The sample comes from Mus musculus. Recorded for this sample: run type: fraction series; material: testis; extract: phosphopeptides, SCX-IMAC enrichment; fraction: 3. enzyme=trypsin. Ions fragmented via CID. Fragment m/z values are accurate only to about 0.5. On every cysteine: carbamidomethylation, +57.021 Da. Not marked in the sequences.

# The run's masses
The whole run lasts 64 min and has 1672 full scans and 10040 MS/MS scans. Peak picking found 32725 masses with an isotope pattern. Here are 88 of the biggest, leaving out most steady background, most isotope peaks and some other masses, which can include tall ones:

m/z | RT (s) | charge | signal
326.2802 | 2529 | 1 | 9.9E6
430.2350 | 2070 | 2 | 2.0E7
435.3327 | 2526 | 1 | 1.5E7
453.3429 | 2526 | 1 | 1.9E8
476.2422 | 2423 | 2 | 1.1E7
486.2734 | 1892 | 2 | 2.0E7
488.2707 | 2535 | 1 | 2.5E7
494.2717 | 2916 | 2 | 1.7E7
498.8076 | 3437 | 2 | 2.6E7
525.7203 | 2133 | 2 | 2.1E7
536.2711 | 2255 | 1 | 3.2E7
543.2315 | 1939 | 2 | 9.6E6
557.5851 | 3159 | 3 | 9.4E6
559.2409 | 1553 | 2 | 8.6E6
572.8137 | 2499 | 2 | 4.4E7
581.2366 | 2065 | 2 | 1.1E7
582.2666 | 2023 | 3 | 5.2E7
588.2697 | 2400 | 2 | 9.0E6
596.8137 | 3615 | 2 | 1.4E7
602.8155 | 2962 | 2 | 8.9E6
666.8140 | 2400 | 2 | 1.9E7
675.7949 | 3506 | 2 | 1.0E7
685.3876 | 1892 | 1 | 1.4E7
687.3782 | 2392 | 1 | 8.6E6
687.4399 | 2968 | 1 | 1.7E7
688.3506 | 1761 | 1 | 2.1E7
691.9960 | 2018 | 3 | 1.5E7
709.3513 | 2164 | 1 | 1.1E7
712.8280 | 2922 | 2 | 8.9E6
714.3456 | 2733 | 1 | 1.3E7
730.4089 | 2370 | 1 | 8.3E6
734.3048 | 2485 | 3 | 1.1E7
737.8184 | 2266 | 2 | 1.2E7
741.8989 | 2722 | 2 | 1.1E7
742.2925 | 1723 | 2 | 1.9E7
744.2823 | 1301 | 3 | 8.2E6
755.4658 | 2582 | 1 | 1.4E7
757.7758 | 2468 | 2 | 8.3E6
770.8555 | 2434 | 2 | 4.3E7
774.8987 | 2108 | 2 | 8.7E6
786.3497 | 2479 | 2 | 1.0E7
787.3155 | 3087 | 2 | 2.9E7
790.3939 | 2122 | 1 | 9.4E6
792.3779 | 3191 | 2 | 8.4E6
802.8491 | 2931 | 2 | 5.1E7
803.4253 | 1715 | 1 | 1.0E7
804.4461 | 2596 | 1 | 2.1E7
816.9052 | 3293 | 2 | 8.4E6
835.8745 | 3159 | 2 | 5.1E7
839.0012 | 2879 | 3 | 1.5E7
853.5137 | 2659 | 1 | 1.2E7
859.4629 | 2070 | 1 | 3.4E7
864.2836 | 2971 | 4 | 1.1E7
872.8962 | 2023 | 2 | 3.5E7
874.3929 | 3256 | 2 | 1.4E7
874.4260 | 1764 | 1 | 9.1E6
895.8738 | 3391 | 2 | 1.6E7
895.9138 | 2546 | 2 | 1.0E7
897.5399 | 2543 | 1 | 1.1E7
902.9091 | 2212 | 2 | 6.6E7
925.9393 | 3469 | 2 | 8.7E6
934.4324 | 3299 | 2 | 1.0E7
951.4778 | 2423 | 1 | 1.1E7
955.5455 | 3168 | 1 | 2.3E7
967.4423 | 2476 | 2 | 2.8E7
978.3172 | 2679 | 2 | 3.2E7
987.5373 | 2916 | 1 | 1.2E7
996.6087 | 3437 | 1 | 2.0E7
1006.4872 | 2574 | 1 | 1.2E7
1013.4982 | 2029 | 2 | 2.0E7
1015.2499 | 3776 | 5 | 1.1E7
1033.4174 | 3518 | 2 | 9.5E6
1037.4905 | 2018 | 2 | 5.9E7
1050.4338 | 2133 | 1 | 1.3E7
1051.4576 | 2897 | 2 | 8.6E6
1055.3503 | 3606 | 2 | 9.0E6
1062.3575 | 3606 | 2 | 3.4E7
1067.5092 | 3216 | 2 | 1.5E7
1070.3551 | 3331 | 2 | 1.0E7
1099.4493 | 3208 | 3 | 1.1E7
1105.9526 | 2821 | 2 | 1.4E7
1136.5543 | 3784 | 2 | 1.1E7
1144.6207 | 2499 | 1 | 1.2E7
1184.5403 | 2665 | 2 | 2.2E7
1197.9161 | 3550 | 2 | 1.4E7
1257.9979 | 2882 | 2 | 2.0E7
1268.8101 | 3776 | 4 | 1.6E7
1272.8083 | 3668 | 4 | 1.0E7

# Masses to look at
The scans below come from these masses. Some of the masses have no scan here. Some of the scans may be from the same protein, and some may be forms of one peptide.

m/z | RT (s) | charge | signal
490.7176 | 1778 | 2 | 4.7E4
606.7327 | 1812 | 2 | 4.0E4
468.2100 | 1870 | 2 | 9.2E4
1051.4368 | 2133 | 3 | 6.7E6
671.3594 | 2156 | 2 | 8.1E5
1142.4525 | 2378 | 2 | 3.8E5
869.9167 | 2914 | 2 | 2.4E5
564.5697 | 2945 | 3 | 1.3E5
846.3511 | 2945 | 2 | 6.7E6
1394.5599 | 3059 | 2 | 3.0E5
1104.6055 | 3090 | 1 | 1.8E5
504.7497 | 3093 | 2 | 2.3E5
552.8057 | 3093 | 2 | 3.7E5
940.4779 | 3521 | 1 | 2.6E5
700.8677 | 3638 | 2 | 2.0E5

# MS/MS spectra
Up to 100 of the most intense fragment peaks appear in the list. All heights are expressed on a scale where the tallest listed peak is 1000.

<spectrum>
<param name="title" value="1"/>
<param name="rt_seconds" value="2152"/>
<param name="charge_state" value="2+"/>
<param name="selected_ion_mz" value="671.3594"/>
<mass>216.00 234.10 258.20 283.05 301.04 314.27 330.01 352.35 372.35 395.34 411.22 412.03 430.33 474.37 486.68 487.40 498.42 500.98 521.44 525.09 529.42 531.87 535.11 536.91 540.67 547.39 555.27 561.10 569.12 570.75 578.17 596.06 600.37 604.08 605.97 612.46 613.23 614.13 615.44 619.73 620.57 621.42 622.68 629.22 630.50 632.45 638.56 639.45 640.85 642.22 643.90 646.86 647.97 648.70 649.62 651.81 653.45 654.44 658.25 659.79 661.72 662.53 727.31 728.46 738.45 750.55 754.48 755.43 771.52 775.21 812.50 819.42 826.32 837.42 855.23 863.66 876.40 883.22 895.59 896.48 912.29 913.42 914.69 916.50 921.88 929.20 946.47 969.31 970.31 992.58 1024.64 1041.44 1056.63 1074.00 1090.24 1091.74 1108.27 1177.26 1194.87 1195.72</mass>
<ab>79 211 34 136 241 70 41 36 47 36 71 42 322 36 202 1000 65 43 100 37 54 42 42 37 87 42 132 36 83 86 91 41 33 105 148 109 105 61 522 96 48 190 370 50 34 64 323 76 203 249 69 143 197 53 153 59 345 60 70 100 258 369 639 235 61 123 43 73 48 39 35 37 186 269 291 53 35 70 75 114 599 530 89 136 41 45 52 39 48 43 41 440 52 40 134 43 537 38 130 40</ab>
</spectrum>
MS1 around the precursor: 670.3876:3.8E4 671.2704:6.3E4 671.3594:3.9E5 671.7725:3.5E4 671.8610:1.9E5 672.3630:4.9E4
Proposed sequence: (+43.01)-GTVQGQLQGPVSK [fairly confident]
From: Acylphosphatase-1 (Acyp1, P56376)
Fragment ions: 487.40 = y5, 727.31 = b7, 912.29 = b9, 1108.27 = b11, 913.42 = y9, 615.44 = y6, 1041.44 = y10, 662.53 = prec-H2O(2+), 430.33 = y4, 855.23 = b8, 837.42 = b8-H2O, 301.04 = b3, 234.10 = y2, 621.42 = y12(2+), 283.05 = b3-H2O, 896.48 = y9-NH3, 612.46 = y12-H2O(2+), 521.44 = y10(2+), 570.75 = y11(2+), 216.00 = y2-H2O, 411.22 = b4-H2O

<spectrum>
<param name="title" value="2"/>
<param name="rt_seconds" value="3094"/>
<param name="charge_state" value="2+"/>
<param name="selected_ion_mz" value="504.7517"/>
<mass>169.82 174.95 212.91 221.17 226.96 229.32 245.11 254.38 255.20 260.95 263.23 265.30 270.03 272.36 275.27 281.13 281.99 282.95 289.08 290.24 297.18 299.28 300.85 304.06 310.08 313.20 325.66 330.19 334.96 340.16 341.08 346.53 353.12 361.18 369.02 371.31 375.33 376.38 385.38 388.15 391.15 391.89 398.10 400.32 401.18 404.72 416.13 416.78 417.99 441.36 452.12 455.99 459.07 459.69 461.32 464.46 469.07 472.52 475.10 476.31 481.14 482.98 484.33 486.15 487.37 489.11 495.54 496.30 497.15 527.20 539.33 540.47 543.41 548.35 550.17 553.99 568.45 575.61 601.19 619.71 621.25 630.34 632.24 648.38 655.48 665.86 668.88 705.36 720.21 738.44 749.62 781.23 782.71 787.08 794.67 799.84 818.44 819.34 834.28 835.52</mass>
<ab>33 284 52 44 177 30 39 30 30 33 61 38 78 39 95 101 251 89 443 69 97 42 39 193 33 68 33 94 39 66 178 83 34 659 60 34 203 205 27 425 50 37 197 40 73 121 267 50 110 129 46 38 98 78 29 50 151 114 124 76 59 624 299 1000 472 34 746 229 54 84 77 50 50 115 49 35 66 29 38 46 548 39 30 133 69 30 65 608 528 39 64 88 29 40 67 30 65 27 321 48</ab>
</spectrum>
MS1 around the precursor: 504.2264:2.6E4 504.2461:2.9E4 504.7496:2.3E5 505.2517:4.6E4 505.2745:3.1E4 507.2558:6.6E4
Proposed sequence: (+43.01)-MEGFIVNR [fairly confident]
From: Prostaglandin reductase 1 (Ptgr1, Q91YR9)
Fragment ions: 495.54 = prec-H2O(2+), 361.18 = b3, 705.36 = y6, 621.25 = b5, 720.21 = b6, 289.08 = y2, 388.15 = y3, 834.28 = y7 or b7, 174.95 = b1 or y1, 304.06 = b2, 648.38 = y5

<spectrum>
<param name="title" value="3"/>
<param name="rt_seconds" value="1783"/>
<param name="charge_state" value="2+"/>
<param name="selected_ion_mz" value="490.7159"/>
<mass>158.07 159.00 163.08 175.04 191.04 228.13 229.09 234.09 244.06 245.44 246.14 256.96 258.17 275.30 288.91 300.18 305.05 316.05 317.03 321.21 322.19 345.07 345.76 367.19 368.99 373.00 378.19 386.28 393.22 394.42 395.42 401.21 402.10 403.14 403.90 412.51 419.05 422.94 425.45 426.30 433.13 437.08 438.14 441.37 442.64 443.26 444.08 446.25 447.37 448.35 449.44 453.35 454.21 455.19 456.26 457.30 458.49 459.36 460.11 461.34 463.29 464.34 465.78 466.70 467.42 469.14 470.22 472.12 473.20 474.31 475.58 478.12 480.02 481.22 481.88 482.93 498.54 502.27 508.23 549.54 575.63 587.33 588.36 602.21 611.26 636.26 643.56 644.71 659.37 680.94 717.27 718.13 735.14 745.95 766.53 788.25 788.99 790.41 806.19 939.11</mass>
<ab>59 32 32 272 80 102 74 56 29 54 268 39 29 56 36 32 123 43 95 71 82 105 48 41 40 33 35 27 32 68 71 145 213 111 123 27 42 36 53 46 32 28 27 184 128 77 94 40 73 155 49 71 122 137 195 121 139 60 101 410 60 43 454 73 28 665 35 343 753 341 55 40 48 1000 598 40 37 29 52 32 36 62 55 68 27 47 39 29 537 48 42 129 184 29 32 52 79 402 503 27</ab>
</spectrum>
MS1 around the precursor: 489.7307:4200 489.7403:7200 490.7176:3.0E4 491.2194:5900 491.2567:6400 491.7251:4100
Proposed sequence: (+43.01)-M(+15.99)MGEQVAR [fairly confident]
From: Prostaglandin reductase 1 (Ptgr1, Q91YR9)
Fragment ions: 481.22 = prec-H2O(2+), 473.20 = y4, 659.37 = y6, 806.19 = b7, 790.41 = y7, 175.04 = y1, 246.14 = y2, 456.26 = y4-NH3, 735.14 = b6, 718.13 = b6-NH3, 345.07 = y3, 228.13 = y2-H2O, 322.19 = b2, 191.04 = b1, 602.21 = y5, 158.07 = y1-NH3, 508.23 = b4, 788.25 = b7-H2O, 636.26 = b5, 717.27 = b6-H2O, 163.08 = a1

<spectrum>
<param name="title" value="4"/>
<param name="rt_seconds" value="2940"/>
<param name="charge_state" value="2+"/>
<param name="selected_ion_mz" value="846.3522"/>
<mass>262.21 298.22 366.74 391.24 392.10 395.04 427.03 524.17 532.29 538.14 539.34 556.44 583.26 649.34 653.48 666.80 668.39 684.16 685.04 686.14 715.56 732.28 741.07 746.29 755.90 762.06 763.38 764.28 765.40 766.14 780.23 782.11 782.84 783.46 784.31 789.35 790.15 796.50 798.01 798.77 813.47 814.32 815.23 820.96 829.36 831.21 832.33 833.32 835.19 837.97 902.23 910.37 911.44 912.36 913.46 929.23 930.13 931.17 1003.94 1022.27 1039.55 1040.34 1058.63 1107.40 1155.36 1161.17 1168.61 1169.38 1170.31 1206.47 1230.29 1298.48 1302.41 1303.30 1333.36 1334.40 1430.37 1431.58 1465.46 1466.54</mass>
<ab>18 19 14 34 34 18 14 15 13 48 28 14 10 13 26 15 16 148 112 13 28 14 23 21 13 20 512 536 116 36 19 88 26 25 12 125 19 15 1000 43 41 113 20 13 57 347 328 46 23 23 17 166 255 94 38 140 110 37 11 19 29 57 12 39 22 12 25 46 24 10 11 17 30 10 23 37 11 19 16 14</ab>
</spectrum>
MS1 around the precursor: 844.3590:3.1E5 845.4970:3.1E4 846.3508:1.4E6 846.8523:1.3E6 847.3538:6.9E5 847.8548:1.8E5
Proposed sequence: NLS(+79.97)EEEFPQFESR [confident]
From: Tudor domain-containing protein 6 (Tdrd6, P61407)
Fragment ions: 764.28 = b6-H2O, 763.38 = y6, 831.21 = b7-H3PO4, 910.37 = y7, 684.16 = b6-H3PO4, 929.23 = b7, 789.35 = y12(2+), 765.40 = b6-H2O M+1, 782.11 = b6, 538.14 = y4, 391.24 = y3, 1039.55 = y8, 746.29 = y6-NH3

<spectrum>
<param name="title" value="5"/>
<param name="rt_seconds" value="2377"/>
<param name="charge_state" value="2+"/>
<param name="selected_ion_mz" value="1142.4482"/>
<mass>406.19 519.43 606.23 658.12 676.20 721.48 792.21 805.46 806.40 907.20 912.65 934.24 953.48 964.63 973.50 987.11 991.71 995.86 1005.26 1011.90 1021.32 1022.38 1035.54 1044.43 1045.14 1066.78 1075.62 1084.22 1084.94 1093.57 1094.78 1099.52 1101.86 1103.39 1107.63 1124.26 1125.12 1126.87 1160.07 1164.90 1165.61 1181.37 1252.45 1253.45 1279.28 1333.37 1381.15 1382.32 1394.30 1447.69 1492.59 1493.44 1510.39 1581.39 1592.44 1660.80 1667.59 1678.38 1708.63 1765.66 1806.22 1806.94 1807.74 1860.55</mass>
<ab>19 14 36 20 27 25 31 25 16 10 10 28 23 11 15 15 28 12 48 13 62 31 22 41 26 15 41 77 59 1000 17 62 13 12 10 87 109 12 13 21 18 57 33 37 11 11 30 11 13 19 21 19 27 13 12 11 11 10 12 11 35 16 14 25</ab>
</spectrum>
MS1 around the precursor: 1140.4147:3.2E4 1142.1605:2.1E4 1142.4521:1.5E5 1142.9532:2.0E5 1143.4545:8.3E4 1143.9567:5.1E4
Proposed sequence: GFSSVS(+79.97)EEEACGGDADSLSTAK [leaning]; GFS(+79.97)SVSEEEACGGDADSLSTAK [doubtful]; GFSS(+79.97)VSEEEACGGDADSLSTAK [doubtful]
Too few site-determining ions to place the modification firmly.
From: Tudor domain-containing protein 6 (Tdrd6, P61407)
Fragment ions (first sequence): 1093.57 = prec-H3PO4(2+), 1021.32 = y11, 1181.37 = y12, 1005.26 = b10-H3PO4, 606.23 = y6, 1252.45 = y13, 792.21 = y8, 1022.38 = y11 M+1, 934.24 = b9-H3PO4, 1510.39 = y15, 676.20 = b7-H3PO4, 1860.55 = b18-H2O, 953.48 = y18(2+), 1394.30 = b14-H3PO4, 1708.63 = y17-H3PO4, 1279.28 = b13-H3PO4, 1667.59 = b17-H3PO4

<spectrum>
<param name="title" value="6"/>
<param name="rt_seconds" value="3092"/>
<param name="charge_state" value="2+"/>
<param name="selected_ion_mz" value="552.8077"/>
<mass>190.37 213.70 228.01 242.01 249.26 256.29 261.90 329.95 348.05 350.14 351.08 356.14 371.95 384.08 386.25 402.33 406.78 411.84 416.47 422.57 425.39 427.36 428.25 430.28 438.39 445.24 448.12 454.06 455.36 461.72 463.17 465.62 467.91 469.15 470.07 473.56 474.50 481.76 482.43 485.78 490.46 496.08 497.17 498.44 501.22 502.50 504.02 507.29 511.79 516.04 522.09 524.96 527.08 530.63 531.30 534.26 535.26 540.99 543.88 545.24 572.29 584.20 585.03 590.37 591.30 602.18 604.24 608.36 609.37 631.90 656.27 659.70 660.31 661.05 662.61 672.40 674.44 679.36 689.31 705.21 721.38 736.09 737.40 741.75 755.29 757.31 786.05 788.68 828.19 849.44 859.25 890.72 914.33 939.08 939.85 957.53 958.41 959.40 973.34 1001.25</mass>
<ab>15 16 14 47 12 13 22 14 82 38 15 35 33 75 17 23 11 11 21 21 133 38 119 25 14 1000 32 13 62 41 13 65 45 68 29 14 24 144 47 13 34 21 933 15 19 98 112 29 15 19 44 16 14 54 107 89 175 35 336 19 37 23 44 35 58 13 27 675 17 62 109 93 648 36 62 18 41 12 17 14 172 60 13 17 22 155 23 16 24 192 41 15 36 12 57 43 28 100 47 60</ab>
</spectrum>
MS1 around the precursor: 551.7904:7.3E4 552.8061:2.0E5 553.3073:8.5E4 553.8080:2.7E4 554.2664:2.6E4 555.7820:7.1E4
Proposed sequence: (+43.01)-VLQLYPSNK [fairly confident]
From: Peptidyl-prolyl cis-trans isomerase FKBP4 (Fkbp4, P30416)
Fragment ions: 445.24 = y4, 497.17 = b4, 608.36 = y5, 660.31 = b5, 543.88 = prec-H2O(2+), 849.44 = y7, 721.38 = y6, 757.31 = b6, 481.76 = y8(2+), 425.39 = y7(2+), 428.25 = y4-NH3, 348.05 = y3, 384.08 = b3, 591.30 = y5-NH3, 356.14 = a3, 609.37 = y5 M+1

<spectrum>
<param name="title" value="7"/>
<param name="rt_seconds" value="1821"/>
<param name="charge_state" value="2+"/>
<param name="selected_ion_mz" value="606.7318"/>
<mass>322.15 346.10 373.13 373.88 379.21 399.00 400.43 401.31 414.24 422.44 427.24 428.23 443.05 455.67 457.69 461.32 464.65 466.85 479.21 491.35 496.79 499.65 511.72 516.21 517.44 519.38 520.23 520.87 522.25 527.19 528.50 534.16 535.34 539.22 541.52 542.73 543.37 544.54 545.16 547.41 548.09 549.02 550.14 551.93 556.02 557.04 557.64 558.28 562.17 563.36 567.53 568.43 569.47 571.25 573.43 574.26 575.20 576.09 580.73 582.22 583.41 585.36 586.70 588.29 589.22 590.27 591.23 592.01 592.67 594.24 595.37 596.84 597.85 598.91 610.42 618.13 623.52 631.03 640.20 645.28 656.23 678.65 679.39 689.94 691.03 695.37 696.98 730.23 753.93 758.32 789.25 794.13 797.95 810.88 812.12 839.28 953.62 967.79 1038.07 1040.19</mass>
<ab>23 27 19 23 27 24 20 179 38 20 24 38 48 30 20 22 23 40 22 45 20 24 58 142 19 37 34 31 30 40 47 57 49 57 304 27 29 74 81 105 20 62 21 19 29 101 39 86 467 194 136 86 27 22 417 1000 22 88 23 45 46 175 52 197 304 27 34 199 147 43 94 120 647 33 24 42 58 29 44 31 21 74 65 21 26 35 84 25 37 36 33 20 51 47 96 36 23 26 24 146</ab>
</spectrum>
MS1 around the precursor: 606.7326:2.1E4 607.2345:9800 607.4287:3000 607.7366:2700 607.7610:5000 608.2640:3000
Proposed sequence: (+43.01)-ESNCYDPER [leaning]
From: Clathrin heavy chain 1 (Cltc, Q68FD5), if the peptide is right
Fragment ions: 597.85 = prec-H2O(2+), 401.31 = y3, 1040.19 = y8, 516.21 = y4, 812.12 = b6, 696.98 = b5, 534.16 = b4, 839.28 = y6, 346.10 = a3, 794.13 = b6-H2O

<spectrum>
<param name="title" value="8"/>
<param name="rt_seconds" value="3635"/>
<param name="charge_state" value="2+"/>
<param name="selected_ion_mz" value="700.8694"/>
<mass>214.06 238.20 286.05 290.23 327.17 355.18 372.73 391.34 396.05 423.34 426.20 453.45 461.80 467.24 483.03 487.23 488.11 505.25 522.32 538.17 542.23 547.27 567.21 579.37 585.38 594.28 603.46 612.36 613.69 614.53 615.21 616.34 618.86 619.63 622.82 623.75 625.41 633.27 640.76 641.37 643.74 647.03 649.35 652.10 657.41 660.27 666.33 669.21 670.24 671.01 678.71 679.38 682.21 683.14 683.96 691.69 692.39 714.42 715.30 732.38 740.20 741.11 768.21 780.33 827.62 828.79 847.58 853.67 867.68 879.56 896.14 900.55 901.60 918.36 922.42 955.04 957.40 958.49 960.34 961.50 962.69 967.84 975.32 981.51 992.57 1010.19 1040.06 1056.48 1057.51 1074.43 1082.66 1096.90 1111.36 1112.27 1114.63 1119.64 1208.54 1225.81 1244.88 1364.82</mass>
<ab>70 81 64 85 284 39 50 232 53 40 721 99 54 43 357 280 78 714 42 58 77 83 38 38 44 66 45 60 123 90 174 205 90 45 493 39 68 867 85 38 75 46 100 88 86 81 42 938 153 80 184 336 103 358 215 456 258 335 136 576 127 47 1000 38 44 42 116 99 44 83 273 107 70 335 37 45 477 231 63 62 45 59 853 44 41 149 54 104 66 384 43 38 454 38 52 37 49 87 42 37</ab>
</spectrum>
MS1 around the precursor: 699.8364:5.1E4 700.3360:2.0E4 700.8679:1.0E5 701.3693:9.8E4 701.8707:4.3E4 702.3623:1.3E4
Proposed sequence: (+43.01)-LGLVGWVQNTDR [fairly confident]
From: Acylphosphatase-1 (Acyp1, P56376)
Fragment ions: 768.21 = b7, 669.21 = b6, 633.27 = y5, 975.32 = y8, 426.20 = b4, 505.25 = y4, 732.38 = y6, 622.82 = y11(2+), 691.69 = prec-H2O(2+), 1111.36 = b10, 1074.43 = y9, 483.03 = b5, 918.36 = y7, 327.17 = b3, 487.23 = y4-H2O, 391.34 = y3, 615.21 = y5-H2O, 670.24 = b6 M+1, 1056.48 = y9-H2O, 290.23 = y2, 214.06 = b2, 594.28 = y10(2+), 1208.54 = b11-H2O, 992.57 = b9-H2O, 641.37 = a6, 1112.27 = b10 M+1

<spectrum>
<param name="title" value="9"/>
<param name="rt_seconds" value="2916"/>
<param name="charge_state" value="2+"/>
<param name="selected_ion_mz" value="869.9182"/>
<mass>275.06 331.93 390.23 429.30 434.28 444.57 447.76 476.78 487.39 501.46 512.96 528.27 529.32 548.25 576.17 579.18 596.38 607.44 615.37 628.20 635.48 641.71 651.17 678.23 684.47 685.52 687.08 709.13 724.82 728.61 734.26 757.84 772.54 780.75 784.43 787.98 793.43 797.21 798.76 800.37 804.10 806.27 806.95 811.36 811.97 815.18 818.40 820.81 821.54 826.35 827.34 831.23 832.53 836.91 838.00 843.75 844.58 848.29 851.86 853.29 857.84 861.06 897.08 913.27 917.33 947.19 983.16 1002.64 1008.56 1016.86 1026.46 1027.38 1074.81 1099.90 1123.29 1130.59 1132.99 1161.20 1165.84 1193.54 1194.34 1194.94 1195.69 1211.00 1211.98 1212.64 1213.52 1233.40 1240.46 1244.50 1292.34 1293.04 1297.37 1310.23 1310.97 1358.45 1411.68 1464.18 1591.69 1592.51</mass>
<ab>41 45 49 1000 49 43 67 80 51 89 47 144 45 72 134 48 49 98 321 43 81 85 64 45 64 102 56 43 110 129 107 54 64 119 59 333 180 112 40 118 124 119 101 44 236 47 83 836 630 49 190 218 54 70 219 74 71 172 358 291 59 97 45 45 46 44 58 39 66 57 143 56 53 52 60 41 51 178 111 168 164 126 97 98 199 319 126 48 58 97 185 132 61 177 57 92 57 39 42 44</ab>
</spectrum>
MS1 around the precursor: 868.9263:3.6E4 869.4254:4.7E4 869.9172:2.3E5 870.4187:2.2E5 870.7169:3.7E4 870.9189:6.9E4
Proposed sequence: AAEGIS(+79.97)SDSLLSVPGQK [tentative]; AAEGISS(+79.97)DSLLSVPGQK [doubtful]; AAEGISSDS(+79.97)LLSVPGQK [doubtful]
Too few site-determining ions to place the modification firmly.
From: DmX-like protein 2 (Dmxl2, Q8BPN8)
Fragment ions (first sequence): 429.30 = y4, 820.81 = prec-H3PO4(2+), 615.37 = y6, 1212.64 = b13-H3PO4, 793.43 = b8-H2O, 1193.54 = b12-H2O, 528.27 = y5, 1026.46 = b11-H3PO4, 728.61 = y7, 1213.52 = b13-H3PO4 M+1, 800.37 = b9-H3PO4, 685.52 = y14-H3PO4(2+), 861.06 = prec-H2O(2+), 1027.38 = b11-H3PO4 M+1, 913.27 = b10-H3PO4, 529.32 = y5 M+1, 678.23 = b7-H2O, 811.36 = b8, 1130.59 = y11, 275.06 = y2

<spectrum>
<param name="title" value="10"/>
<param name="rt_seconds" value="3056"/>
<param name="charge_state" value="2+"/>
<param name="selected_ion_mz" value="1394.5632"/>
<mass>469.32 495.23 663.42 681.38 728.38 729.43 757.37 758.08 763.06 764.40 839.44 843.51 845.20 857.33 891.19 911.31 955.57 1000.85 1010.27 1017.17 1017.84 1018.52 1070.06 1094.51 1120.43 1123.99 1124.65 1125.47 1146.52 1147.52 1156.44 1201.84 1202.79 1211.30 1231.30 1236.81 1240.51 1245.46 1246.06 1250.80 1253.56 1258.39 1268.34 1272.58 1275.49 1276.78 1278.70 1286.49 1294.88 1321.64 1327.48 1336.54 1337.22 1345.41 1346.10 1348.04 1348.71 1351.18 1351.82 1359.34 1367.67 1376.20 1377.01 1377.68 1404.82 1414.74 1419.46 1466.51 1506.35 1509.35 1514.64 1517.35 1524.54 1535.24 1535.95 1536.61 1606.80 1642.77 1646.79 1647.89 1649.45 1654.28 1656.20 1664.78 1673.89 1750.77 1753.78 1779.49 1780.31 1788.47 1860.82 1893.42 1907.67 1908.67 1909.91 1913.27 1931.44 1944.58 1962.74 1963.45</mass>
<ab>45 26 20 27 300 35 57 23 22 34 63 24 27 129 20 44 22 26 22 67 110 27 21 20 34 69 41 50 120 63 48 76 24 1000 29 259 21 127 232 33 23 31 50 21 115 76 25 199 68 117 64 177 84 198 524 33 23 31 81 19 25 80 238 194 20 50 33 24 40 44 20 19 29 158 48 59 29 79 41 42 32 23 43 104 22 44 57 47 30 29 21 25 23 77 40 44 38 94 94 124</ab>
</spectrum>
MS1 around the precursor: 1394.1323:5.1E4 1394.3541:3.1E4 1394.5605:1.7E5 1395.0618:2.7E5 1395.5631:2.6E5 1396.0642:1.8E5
Proposed sequence: SLS(+79.97)PGEQTEDEMEEECEPEELLK [fairly confident]; SLSPGEQT(+79.97)EDEMEEECEPEELLK [doubtful]
Too few site-determining ions to place the modification firmly.
From: WD repeat-containing protein 62 (Wdr62, Q3U3T8)
Fragment ions (first sequence): 1211.30 = y20(2+), 728.38 = y6, 1286.49 = b12-H3PO4, 1345.41 = prec-H3PO4(2+), 857.33 = y7, 1245.46 = y21-H3PO4(2+), 1146.52 = y9, 1275.49 = y10, 1664.78 = y13, 1962.74 = b17-H3PO4, 1908.67 = y15, 1147.52 = y9 M+1, 839.44 = y7-H2O, 911.31 = b9-H3PO4, 1647.89 = y13-H2O M+1, 1646.79 = y13-H2O, 729.43 = y6 M+1, 681.38 = b7-H3PO4, 1253.56 = b11

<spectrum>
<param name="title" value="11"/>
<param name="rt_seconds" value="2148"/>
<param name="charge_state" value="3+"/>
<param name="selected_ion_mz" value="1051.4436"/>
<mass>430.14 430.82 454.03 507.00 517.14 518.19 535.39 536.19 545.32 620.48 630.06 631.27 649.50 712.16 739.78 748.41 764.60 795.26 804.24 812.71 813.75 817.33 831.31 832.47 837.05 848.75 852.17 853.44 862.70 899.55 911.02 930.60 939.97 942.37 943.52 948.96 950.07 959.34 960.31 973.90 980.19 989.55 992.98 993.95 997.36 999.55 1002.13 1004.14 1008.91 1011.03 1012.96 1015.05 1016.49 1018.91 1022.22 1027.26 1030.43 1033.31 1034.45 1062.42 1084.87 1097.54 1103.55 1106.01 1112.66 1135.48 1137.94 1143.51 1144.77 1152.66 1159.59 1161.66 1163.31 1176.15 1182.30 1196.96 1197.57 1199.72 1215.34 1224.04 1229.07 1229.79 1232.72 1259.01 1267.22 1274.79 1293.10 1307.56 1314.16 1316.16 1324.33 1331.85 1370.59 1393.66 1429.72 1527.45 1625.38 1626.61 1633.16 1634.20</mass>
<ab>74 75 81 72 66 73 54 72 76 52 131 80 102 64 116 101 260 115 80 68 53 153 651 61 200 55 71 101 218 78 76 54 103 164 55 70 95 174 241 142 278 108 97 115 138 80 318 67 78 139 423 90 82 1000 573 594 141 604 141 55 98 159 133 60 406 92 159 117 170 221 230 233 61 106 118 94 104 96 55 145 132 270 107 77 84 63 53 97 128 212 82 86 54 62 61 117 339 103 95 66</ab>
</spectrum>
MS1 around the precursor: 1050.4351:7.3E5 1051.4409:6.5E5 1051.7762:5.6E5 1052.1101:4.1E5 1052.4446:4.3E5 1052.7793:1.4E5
Proposed sequence: AGS(+79.97)PES(+79.97)PHTEGTGQEPVTAEAQPNISSEGK [tentative]; AGS(+79.97)PESPHTEGT(+79.97)GQEPVTAEAQPNISSEGK [doubtful]; AGS(+79.97)PESPHT(+79.97)EGTGQEPVTAEAQPNISSEGK [doubtful]; AGSPES(+79.97)PHTEGT(+79.97)GQEPVTAEAQPNISSEGK [doubtful]
Too few site-determining ions to place the modification firmly.
From: Rab11 family-interacting protein 1 (Rab11fip1, E9Q8L9)
Fragment ions (first sequence): 1018.91 = prec-H3PO4(3+), 831.31 = y8, 1012.96 = b20-H3PO4(2+), 1112.66 = b22-H3PO4(2+), 1625.38 = b15, 764.60 = y15(2+) or b15-H3PO4(2+), 1161.66 = b22(2+), 1159.59 = y11, 1316.16 = y25(2+), 959.34 = y9, 942.37 = y9-NH3, 1097.54 = b21(2+), 1030.43 = y10, 997.36 = b19(2+), 1182.30 = a11, 1527.45 = b15-H3PO4 or y15, 1232.72 = y24(2+), 1267.22 = b24(2+) or y25-H3PO4(2+), 804.24 = b15-H2O(2+), 507.00 = y5, 812.71 = b16-H3PO4(2+), 1274.79 = b25-H3PO4(2+), 832.47 = y8 M+1, 943.52 = y9-NH3 M+1

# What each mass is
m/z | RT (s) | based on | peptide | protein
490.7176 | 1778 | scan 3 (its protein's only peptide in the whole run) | (+43.01)-M(+15.99)MGEQVAR | Ptgr1 (rests on one peptide)
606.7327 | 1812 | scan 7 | (+43.01)-ESNCYDPER (uncertain) | Cltc, if the peptide is right
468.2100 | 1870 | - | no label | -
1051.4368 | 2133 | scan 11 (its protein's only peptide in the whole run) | AGS(+79.97)PES(+79.97)PHTEGTGQEPVTAEAQPNISSEGK (site uncertain) | Rab11fip1 (rests on one peptide)
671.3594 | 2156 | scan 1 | (+43.01)-GTVQGQLQGPVSK | Acyp1
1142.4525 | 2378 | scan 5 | GFSSVS(+79.97)EEEACGGDADSLSTAK (site uncertain) | Tdrd6
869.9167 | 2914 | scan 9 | AAEGIS(+79.97)SDSLLSVPGQK (site uncertain) | Dmxl2
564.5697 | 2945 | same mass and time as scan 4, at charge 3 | NLS(+79.97)EEEFPQFESR | Tdrd6
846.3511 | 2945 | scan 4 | NLS(+79.97)EEEFPQFESR | Tdrd6
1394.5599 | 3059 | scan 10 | SLS(+79.97)PGEQTEDEMEEECEPEELLK (site uncertain) | Wdr62
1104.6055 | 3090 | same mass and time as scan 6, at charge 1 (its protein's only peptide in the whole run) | (+43.01)-VLQLYPSNK | Fkbp4 (rests on one peptide)
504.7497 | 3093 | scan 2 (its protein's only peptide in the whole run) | (+43.01)-MEGFIVNR | Ptgr1 (rests on one peptide)
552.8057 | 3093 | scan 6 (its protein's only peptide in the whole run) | (+43.01)-VLQLYPSNK | Fkbp4 (rests on one peptide)
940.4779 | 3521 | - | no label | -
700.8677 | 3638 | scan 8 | (+43.01)-LGLVGWVQNTDR | Acyp1

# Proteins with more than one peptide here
- Scans 1 and 8: 2 peptides of Acylphosphatase-1 (Acyp1, P56376). These scans cover residues 34-58 of its 99 residues.
- Scans 2 and 3: 2 peptides of Prostaglandin reductase 1 (Ptgr1, Q91YR9). These scans cover residues 63-70 and 267-274 of its 329 residues.
- Scans 4 and 5: 2 peptides of Tudor domain-containing protein 6 (Tdrd6, P61407). These scans cover residues 1978-1990 and 2110-2131 of its 2134 residues.